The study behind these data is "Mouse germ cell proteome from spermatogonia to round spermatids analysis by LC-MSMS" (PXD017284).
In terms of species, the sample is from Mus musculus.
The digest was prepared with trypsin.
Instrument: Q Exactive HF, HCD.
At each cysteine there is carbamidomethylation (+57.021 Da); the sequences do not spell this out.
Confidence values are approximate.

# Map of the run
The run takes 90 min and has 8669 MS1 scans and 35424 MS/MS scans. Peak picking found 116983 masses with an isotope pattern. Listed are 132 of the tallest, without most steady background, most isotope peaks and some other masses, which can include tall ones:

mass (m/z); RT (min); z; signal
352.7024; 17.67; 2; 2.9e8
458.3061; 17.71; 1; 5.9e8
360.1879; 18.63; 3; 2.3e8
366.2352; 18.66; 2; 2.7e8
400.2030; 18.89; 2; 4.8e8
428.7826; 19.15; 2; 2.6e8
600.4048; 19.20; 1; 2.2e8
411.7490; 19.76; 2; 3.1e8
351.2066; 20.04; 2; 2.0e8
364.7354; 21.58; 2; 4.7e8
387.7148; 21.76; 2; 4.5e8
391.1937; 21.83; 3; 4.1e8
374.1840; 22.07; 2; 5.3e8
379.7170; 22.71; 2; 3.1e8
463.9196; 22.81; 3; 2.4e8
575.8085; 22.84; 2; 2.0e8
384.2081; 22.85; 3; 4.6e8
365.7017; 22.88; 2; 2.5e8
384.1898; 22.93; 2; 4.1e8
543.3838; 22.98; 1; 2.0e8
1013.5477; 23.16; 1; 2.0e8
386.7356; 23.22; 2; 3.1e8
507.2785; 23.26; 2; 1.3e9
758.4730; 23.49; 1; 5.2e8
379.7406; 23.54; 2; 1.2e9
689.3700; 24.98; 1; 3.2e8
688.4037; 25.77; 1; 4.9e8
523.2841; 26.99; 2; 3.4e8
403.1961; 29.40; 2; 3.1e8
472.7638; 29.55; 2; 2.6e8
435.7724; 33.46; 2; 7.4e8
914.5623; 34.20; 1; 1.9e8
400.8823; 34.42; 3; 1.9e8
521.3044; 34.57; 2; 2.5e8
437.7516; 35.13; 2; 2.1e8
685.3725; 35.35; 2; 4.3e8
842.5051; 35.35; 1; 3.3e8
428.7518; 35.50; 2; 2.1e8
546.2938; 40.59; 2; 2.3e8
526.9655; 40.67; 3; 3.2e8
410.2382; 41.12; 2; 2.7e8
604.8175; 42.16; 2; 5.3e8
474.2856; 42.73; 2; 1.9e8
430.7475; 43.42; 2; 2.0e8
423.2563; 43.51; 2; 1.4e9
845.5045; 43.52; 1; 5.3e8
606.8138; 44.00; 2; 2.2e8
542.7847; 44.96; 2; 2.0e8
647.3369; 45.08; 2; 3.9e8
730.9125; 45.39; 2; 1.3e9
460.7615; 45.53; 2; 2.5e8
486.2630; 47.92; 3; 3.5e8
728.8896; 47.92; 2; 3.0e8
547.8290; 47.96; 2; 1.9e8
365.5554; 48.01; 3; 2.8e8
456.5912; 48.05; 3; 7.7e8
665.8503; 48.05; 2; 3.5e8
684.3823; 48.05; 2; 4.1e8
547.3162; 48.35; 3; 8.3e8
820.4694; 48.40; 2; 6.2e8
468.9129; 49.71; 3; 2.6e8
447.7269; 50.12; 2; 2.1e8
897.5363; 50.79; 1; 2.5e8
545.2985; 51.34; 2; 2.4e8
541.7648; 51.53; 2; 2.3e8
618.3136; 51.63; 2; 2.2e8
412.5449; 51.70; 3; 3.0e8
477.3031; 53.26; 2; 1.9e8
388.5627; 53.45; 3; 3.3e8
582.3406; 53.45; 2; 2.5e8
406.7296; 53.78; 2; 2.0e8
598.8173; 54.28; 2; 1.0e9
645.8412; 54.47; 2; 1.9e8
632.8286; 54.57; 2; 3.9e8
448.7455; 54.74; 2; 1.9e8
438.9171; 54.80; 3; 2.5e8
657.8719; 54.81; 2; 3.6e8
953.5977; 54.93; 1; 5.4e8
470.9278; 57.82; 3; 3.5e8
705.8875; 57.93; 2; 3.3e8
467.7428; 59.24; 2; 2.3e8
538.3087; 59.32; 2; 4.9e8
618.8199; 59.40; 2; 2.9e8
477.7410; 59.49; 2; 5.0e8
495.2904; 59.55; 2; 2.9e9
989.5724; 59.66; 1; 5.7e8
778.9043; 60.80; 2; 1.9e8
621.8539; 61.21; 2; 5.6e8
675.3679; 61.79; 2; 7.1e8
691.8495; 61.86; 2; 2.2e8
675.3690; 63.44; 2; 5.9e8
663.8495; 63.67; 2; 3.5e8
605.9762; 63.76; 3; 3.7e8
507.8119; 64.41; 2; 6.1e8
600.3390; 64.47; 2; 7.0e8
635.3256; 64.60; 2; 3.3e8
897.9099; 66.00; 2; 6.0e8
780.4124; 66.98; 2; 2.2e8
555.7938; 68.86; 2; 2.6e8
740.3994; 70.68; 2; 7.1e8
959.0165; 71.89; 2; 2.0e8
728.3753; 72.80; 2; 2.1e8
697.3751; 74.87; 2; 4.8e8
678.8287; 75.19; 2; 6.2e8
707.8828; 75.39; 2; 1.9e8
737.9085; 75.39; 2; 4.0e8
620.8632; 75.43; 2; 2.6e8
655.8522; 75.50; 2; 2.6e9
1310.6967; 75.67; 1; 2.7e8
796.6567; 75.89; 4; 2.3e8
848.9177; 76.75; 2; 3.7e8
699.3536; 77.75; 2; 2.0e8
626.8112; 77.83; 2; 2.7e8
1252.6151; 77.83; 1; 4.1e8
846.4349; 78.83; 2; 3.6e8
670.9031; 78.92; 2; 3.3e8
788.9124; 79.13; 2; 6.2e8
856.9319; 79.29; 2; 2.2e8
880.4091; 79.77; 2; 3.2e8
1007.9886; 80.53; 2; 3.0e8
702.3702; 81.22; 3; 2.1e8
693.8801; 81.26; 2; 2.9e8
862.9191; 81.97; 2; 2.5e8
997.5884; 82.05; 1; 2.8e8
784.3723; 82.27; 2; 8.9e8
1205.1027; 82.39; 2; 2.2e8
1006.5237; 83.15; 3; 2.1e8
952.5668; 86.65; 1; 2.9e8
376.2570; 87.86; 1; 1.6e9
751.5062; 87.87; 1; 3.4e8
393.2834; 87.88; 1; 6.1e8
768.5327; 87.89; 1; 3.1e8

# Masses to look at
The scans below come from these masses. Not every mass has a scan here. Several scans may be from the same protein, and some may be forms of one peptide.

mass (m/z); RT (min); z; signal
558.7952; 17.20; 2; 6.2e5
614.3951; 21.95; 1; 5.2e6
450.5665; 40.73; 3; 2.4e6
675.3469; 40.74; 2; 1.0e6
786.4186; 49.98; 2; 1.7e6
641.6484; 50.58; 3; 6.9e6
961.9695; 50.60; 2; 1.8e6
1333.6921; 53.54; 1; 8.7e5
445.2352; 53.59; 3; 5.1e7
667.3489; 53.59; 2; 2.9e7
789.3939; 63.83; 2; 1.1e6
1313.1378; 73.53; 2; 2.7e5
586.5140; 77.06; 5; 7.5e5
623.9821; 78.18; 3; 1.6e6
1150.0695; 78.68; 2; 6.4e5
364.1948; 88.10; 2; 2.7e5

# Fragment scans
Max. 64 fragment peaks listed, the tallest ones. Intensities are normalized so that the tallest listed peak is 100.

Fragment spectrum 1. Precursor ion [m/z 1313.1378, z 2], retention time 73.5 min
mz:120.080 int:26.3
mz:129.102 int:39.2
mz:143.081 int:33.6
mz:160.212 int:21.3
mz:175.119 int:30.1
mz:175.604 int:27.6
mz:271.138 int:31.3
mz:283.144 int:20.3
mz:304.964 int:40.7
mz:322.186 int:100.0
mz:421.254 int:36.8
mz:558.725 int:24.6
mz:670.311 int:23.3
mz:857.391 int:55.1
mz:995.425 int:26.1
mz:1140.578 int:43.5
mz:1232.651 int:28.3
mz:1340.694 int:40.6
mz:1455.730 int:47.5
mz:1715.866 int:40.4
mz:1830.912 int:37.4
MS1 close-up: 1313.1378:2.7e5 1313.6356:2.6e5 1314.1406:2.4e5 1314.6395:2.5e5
Peak identities:
857.39 → y7
1140.58 → y10
1340.69 → y12
1455.73 → y13
1715.87 → y15
1830.91 → y16
129.10 → y1-H2O
283.14 → a2
421.25 → int. GLLH
120.08 → imm. F
Proposed sequence: FYQNNKDFIDSLGLLHEQNMAK, probability 0.90
Protein: Eukaryotic translation initiation factor 3 subunit M (Eif3m, Q99JX4)

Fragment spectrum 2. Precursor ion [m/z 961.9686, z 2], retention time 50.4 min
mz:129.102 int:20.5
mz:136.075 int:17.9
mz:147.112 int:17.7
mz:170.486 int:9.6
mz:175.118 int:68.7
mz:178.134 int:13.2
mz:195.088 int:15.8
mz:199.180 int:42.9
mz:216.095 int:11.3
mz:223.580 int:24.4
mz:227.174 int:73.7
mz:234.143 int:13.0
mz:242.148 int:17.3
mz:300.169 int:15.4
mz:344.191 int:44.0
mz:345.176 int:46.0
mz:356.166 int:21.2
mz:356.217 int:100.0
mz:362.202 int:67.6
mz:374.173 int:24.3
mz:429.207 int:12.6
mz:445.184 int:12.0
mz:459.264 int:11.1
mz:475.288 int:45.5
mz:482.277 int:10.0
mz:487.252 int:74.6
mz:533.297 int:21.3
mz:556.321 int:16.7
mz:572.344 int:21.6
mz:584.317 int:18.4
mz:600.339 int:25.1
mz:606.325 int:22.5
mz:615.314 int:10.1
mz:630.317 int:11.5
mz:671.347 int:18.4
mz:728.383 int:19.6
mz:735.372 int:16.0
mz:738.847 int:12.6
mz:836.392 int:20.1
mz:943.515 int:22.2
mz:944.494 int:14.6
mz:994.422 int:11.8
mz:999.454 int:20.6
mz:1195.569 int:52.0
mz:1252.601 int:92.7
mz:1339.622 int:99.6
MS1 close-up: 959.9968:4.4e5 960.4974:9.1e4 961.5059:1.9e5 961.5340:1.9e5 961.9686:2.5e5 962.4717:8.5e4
Peak identities:
175.12 → y1
836.39 → y8
999.45 → y9
1195.57 → y11
1252.60 → y12
1339.62 → y13
738.85 → y14 2+
227.17 → b2
584.32 → b5
671.35 → b6
728.38 → b7
199.18 → a2
556.32 → a5
195.09 → int. GH
216.10 → int. GAS
445.18 → int. YGHS
136.08 → imm. Y
Proposed sequence: ILYGHSGPVYGASFSPDR, probability 0.90
Protein: Transcription initiation factor TFIID subunit 5 (Taf5, Q8C092)

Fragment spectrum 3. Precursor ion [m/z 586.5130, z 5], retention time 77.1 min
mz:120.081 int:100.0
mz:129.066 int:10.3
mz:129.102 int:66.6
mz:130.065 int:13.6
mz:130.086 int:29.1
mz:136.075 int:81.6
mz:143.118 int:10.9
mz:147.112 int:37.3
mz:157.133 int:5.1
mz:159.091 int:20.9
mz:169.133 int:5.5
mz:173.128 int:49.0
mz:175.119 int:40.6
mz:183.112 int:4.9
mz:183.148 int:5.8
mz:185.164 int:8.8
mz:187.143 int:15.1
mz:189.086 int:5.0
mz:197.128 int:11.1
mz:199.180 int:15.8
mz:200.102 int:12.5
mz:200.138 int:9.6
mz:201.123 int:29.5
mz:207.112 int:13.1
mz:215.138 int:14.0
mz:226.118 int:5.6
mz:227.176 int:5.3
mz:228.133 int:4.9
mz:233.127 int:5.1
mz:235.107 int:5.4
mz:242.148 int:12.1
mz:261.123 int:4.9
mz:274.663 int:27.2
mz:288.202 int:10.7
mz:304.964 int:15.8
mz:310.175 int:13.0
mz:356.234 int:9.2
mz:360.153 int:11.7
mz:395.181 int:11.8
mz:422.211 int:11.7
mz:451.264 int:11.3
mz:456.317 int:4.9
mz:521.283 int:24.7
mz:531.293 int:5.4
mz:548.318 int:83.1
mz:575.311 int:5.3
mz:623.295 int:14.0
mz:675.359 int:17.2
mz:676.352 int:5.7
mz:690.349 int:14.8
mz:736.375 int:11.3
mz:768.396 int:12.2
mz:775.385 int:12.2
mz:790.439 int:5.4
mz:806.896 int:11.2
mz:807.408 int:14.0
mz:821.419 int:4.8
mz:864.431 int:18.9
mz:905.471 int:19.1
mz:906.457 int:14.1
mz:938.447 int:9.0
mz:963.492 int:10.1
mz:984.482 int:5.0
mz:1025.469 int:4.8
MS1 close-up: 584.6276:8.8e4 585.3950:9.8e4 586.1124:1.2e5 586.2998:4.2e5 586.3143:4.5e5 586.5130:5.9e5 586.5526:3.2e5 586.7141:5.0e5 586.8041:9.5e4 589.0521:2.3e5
Peak identities:
147.11 → y1
310.18 → y2
806.90 → y14 2+
228.13 → b2
422.21 → b4
521.28 → b5
675.36 → b7
129.10 → y1-H2O
130.09 → y1-NH3
200.14 → a2
242.15 → int. GIA
136.08 → imm. Y
Proposed sequence: NIHGVPGIAQLTLSSLAEHHEVLAEYK via the M+2 peak, probability 0.90
Protein: Queuine tRNA-ribosyltransferase accessory subunit 2 (Qtrt2, B8ZXI1)

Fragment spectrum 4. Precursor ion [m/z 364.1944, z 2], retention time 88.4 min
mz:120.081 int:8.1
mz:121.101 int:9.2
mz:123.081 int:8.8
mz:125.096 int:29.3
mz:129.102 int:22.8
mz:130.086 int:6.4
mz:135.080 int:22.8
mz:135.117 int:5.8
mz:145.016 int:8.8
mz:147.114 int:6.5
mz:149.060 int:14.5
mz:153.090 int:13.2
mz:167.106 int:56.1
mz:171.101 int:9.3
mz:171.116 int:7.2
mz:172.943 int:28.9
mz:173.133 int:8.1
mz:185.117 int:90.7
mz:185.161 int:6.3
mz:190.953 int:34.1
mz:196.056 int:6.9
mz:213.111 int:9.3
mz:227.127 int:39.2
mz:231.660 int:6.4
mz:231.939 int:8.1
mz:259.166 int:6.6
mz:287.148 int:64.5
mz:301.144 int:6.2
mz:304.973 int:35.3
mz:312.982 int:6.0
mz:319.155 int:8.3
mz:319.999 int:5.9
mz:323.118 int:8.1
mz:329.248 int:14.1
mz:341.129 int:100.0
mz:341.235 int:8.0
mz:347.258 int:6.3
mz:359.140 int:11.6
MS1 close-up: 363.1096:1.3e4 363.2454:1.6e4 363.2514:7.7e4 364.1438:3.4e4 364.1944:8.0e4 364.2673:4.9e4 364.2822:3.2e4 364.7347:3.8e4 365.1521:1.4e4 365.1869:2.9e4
Peak identities: no assignments
Proposed sequence: none found

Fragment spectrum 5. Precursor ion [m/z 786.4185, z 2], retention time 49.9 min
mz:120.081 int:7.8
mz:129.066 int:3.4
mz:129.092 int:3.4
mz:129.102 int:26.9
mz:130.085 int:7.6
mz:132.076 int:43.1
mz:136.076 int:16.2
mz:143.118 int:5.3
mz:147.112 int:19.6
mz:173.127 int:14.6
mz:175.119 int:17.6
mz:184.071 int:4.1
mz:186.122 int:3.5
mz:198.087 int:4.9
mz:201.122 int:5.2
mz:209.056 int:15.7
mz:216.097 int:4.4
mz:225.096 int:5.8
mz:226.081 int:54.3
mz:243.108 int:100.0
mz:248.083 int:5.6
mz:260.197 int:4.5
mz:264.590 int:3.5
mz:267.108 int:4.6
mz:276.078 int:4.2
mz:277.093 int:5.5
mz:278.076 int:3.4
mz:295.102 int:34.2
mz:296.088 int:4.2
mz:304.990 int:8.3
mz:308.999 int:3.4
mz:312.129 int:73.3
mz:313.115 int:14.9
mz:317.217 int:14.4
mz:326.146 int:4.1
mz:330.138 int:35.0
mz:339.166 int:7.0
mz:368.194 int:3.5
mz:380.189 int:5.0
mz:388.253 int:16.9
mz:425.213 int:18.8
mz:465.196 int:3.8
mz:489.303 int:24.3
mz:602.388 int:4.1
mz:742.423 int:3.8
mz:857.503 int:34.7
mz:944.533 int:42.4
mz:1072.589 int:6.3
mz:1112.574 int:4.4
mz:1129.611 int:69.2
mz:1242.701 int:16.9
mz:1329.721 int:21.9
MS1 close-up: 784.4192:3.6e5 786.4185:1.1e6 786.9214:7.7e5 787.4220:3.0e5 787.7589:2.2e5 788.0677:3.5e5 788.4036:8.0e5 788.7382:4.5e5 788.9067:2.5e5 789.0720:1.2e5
Peak identities:
147.11 → y1
260.20 → y2
317.22 → y3
388.25 → y4
489.30 → y5
602.39 → y6
857.50 → y9
944.53 → y10
1072.59 → y11
1129.61 → y12
1242.70 → y13
1329.72 → y14
243.11 → b2
330.14 → b3
129.10 → y1-H2O
130.09 → y1-NH3
1112.57 → y12-NH3
225.10 → b2-H2O
226.08 → b2-NH3
312.13 → b3-H2O
313.12 → b3-NH3
425.21 → b4-H2O
129.07 → int. AG
173.13 → int. SL-CO
198.09 → int. QS-H2O
201.12 → int. SL
216.10 → int. QS
Proposed sequence: NQSLGQSAPSLTAGLK, probability 0.99
Protein: Microtubule-associated serine/threonine-protein kinase 2 (Mast2, Q60592)

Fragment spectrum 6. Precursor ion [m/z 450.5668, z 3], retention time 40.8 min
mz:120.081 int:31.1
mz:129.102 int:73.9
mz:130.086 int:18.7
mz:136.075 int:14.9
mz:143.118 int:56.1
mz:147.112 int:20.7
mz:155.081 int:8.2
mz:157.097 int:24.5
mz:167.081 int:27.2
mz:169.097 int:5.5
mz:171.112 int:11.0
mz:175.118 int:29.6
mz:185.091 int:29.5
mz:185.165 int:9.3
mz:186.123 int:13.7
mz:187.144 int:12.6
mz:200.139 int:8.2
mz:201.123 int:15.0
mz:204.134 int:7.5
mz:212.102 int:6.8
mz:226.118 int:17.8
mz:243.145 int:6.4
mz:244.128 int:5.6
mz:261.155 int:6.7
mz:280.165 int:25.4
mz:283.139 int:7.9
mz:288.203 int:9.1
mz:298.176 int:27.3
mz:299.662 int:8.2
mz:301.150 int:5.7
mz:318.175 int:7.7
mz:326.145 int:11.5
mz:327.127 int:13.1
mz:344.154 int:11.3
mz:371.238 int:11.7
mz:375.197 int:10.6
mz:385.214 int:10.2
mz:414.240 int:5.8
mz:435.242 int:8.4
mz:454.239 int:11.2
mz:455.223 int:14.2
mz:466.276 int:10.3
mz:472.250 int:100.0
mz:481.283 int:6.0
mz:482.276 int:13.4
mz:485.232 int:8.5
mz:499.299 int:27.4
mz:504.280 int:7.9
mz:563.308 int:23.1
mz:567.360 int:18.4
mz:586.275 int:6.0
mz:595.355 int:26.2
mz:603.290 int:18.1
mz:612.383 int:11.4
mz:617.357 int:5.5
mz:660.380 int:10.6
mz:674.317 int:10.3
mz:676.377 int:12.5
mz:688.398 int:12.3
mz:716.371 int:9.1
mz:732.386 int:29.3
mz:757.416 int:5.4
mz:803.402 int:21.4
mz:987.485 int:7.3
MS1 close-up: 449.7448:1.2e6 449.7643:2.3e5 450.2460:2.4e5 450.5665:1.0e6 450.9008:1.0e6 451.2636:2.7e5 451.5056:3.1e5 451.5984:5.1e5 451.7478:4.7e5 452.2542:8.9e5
Peak identities:
175.12 → y1
288.20 → y2
435.24 → y3
676.38 → y5
171.11 → b2
674.32 → b6
371.24 → y3-CH4SO
499.30 → y4-CH4SO
612.38 → y5-CH4SO
987.49 → y8-CH4SO
143.12 → a2
Proposed sequence: IGKDEMLQM(+15.99)IR, probability 0.90
Protein: SWI/SNF-related matrix-associated actin-dependent regulator of chromatin subfamily A member 5 (Smarca5, Q91ZW3)

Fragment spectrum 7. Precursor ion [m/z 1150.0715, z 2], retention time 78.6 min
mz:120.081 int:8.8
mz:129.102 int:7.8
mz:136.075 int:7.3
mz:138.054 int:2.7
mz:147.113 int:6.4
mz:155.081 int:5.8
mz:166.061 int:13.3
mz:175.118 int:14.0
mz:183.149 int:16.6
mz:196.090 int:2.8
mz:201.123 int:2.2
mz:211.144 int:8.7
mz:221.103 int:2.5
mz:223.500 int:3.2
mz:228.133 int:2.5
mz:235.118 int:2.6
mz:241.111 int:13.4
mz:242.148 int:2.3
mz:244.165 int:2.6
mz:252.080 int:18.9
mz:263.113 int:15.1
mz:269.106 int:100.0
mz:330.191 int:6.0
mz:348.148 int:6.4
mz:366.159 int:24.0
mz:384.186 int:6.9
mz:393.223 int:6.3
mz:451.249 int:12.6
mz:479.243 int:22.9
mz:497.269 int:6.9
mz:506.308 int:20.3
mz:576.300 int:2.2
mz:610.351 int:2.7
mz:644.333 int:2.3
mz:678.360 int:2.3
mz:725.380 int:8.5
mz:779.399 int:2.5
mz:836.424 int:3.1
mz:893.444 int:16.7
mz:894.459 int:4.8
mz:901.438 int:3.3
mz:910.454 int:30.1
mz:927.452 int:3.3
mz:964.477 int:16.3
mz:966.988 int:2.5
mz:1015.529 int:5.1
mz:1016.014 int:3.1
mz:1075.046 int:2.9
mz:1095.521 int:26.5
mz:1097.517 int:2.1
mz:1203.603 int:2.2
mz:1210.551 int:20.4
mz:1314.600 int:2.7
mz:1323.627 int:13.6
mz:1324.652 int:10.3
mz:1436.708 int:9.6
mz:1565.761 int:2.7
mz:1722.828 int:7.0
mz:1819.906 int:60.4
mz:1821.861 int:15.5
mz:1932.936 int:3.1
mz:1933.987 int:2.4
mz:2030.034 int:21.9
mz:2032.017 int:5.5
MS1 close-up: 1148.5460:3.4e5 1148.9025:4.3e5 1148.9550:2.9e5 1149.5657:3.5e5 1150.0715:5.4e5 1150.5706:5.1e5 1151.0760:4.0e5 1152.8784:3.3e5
Peak identities:
175.12 → y1
393.22 → y3
506.31 → y4
678.36 → y6
779.40 → y7
836.42 → y8
893.44 → y9
964.48 → y10
1095.52 → y11
1210.55 → y12
1323.63 → y13
1436.71 → y14
1722.83 → y17
1819.91 → y18
910.45 → y18 2+
966.99 → y19 2+
2030.03 → y20
1015.53 → y20 2+
269.11 → b2
366.16 → b3
479.24 → b4
576.30 → b5
1203.60 → b11
901.44 → y18-H2O 2+
1075.05 → y21-H2O 2+
348.15 → b3-H2O
241.11 → a2
451.25 → a4
155.08 → int. PG
183.15 → int. PL-CO
211.14 → int. PL
235.12 → int. HP
242.15 → int. QL
384.19 → int. PGTQ
497.27 → int. PGTQL
610.35 → int. PGTQLL
120.08 → imm. F
Proposed sequence: MHPLPGTQLLDMAGGTGDIAFR via the M+1 peak, probability 0.99
Protein: 2-methoxy-6-polyprenyl-1,4-benzoquinol methylase, mitochondrial (Coq5, Q9CXI0)

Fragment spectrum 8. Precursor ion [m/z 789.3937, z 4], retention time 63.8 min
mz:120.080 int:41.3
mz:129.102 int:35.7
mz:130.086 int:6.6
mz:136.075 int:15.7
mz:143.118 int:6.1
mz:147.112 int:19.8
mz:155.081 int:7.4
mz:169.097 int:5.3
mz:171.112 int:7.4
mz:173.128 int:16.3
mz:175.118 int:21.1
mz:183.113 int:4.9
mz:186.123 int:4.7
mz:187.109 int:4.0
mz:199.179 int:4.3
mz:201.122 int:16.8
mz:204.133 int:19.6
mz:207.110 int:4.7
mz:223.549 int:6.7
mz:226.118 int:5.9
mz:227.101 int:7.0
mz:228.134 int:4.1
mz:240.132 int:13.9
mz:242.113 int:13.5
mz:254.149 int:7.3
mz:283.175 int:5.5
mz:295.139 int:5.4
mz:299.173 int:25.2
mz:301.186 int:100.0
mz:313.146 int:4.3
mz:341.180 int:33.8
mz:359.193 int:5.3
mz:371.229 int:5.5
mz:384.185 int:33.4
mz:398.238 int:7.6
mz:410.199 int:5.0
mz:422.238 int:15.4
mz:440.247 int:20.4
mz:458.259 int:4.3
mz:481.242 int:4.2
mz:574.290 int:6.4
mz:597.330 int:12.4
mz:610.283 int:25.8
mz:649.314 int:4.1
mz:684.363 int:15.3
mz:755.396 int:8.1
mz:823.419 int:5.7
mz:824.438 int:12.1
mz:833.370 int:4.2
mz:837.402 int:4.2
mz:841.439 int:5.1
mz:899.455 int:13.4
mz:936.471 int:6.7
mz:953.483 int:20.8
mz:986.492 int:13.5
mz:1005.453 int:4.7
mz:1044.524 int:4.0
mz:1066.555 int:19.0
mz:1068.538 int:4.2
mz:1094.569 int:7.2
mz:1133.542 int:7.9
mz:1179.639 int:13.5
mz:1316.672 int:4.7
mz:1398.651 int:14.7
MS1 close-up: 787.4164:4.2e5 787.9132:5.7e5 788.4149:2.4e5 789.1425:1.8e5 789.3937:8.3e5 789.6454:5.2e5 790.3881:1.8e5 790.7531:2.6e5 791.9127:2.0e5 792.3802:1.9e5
Peak identities:
147.11 → y1
204.13 → y2
301.19 → y3
597.33 → y7
299.17 → y7 2+
684.36 → y8
755.40 → y9
899.46 → y11
986.49 → y12
1133.54 → y13
201.12 → b2
359.19 → b4
458.26 → b5
841.44 → b10
129.10 → y1-H2O
130.09 → y1-NH3
186.12 → y2-H2O
187.11 → y2-NH3
283.18 → y3-H2O
183.11 → b2-H2O
254.15 → b3-H2O
341.18 → b4-H2O
440.25 → b5-H2O
823.42 → b10-H2O
173.13 → a2
155.08 → int. PG
169.10 → int. AP
226.12 → int. GPA
227.10 → int. PE
240.13 → int. AAP
242.11 → int. PGS
384.19 → int. PGSAA
410.20 → int. PPGTG
481.24 → int. PGSAAP
120.08 → imm. F
Proposed sequence: VTASVPGSAAPEPPGTGASVTSVFSGSASGPAAPGK via the M+1 peak, probability 0.90
Protein: Transcription initiation factor TFIID subunit 5 (Taf5, Q8C092)

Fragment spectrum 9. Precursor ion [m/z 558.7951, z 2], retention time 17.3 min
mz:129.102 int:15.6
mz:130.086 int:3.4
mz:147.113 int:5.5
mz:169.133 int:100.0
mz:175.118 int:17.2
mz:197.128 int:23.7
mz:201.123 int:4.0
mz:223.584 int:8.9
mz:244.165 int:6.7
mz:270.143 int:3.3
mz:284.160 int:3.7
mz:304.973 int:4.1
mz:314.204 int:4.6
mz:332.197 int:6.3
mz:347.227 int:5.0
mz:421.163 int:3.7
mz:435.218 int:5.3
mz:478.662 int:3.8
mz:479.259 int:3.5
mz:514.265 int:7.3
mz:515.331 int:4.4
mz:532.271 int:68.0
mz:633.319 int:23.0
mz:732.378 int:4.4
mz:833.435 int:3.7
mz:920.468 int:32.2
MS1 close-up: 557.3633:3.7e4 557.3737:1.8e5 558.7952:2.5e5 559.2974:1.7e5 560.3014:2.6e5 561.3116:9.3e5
Peak identities:
147.11 → y1
435.22 → y5
532.27 → y6
633.32 → y7
833.44 → y9
920.47 → y10
197.13 → b2
284.16 → b3
129.10 → y1-H2O
130.09 → y1-NH3
514.27 → y6-H2O
169.13 → a2
201.12 → int. TV
Proposed sequence: PVSTVTPGSSGK, probability 0.99
Protein: Treacle protein (Tcof1, O08784)

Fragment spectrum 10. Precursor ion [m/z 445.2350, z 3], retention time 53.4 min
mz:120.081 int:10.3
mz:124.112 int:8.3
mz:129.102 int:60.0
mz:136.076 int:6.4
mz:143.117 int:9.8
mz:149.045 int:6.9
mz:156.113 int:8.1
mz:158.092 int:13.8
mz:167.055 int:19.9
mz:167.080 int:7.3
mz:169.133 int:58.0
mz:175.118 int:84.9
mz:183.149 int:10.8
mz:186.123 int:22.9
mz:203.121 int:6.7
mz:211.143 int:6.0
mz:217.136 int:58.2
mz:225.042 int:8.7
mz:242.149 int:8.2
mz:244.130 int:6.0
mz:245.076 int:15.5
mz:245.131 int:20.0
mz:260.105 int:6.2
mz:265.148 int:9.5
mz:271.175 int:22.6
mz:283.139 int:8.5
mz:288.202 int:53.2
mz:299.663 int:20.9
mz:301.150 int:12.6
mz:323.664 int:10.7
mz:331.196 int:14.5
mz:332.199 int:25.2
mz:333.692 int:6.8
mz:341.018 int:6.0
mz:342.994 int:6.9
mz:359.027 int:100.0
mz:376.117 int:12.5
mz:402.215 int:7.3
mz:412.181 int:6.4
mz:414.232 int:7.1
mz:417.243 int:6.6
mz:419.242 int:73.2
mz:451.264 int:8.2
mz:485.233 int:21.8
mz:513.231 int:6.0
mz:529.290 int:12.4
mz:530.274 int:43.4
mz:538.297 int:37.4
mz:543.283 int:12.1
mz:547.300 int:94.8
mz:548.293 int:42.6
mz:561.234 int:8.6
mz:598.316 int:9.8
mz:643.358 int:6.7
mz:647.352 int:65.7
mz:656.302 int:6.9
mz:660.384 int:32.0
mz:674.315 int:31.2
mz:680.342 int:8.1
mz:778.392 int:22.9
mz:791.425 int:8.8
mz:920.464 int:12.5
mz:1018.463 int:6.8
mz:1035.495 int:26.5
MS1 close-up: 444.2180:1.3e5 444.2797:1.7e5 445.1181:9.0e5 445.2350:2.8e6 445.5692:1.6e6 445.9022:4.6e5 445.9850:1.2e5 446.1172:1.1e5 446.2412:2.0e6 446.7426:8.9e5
Compared with scan 6, this peptide measures about 16.00 Da lighter. The peaks in common include scan 6's b6, y1 and y2. Moved by the same mass: that scan's y3 to 419.24, y5 to 660.38.
Peak identities:
175.12 → y1
288.20 → y2
419.24 → y3
547.30 → y4
660.38 → y5
791.43 → y6
920.46 → y7
1035.50 → y8
414.23 → b4
674.32 → b6
158.09 → y1-NH3
271.18 → y2-NH3
402.22 → y3-NH3
529.29 → y4-H2O
530.27 → y4-NH3
643.36 → y5-NH3
1018.46 → y8-NH3
656.30 → b6-H2O
143.12 → a2
301.15 → int. GKD
376.12 → int. DEM
Proposed sequence: IGKDEMLQMIR, probability 0.99
Protein: SWI/SNF-related matrix-associated actin-dependent regulator of chromatin subfamily A member 5 (Smarca5, Q91ZW3)

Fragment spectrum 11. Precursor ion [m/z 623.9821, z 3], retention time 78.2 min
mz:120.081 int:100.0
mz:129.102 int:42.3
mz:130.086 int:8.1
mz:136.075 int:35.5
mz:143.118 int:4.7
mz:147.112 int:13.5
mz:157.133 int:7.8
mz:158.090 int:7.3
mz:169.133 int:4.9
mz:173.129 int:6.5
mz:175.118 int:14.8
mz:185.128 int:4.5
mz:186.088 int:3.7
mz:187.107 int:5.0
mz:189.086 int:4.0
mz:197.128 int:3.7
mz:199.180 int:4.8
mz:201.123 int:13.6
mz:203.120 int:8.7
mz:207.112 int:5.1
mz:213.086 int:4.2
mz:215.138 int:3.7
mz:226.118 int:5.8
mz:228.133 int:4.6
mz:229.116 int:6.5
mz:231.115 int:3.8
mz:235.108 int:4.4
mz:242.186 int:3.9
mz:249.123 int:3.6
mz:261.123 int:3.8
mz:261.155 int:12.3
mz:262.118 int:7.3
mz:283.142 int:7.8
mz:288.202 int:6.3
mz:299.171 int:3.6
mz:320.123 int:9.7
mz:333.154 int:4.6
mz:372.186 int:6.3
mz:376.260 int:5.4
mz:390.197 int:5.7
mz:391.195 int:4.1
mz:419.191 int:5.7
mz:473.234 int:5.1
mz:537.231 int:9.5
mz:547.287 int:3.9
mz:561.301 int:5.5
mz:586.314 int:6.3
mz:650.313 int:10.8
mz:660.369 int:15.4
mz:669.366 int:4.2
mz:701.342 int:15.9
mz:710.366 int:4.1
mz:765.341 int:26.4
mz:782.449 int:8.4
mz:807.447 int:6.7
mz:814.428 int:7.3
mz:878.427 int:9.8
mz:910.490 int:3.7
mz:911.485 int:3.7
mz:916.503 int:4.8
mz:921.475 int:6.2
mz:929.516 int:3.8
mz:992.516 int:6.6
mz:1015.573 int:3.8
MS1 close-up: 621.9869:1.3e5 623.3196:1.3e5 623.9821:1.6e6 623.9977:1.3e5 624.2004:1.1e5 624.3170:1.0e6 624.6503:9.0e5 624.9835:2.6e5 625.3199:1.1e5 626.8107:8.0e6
Peak identities:
147.11 → y1
261.16 → y2
390.20 → y3
537.23 → y4
650.31 → y5
765.34 → y6
878.43 → y7
242.19 → b2
561.30 → b5
660.37 → b6
921.48 → b8
992.52 → b9
129.10 → y1-H2O
130.09 → y1-NH3
372.19 → y3-H2O
473.23 → y4-CH4SO
586.31 → y5-CH4SO
701.34 → y6-CH4SO
814.43 → y7-CH4SO
157.13 → int. AL-CO
158.09 → int. NA-CO
185.13 → int. AL
186.09 → int. NA
201.12 → int. LD-CO
229.12 → int. LD
261.12 → int. LM(+15.99)
262.12 → int. FN
299.17 → int. NAL
320.12 → int. GFD
333.15 → int. FNA
419.19 → int. GFDV
120.08 → imm. F
Proposed sequence: LKGFDVFNALDLM(+15.99)ENK, probability 0.99
Protein: Glycylpeptide N-tetradecanoyltransferase 2 (Nmt2, O70311)

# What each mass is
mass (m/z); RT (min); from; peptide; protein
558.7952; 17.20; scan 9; PVSTVTPGSSGK; Tcof1
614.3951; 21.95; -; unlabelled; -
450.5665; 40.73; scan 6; IGKDEMLQM(+15.99)IR; Smarca5
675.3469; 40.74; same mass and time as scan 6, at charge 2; IGKDEMLQM(+15.99)IR; Smarca5
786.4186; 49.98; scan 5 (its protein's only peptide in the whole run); NQSLGQSAPSLTAGLK; Mast2 (rests on one peptide)
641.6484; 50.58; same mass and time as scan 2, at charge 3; ILYGHSGPVYGASFSPDR; Taf5
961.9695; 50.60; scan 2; ILYGHSGPVYGASFSPDR; Taf5
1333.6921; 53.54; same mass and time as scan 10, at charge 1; IGKDEMLQMIR; Smarca5
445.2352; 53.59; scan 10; IGKDEMLQMIR; Smarca5
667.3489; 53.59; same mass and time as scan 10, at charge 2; IGKDEMLQMIR; Smarca5
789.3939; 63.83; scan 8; VTASVPGSAAPEPPGTGASVTSVFSGSASGPAAPGK via the M+1 peak; Taf5
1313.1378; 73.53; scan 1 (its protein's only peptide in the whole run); FYQNNKDFIDSLGLLHEQNMAK; Eif3m (rests on one peptide)
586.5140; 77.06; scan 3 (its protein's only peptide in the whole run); NIHGVPGIAQLTLSSLAEHHEVLAEYK via the M+2 peak; Qtrt2 (rests on one peptide)
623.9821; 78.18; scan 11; LKGFDVFNALDLM(+15.99)ENK; Nmt2
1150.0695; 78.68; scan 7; MHPLPGTQLLDMAGGTGDIAFR via the M+1 peak; Coq5
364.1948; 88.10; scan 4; unlabelled; -

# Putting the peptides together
- Scans 2 and 8: 2 peptides of Transcription initiation factor TFIID subunit 5 (Taf5, Q8C092). These scans cover residues 152-187 and 539-556 of its 801 residues.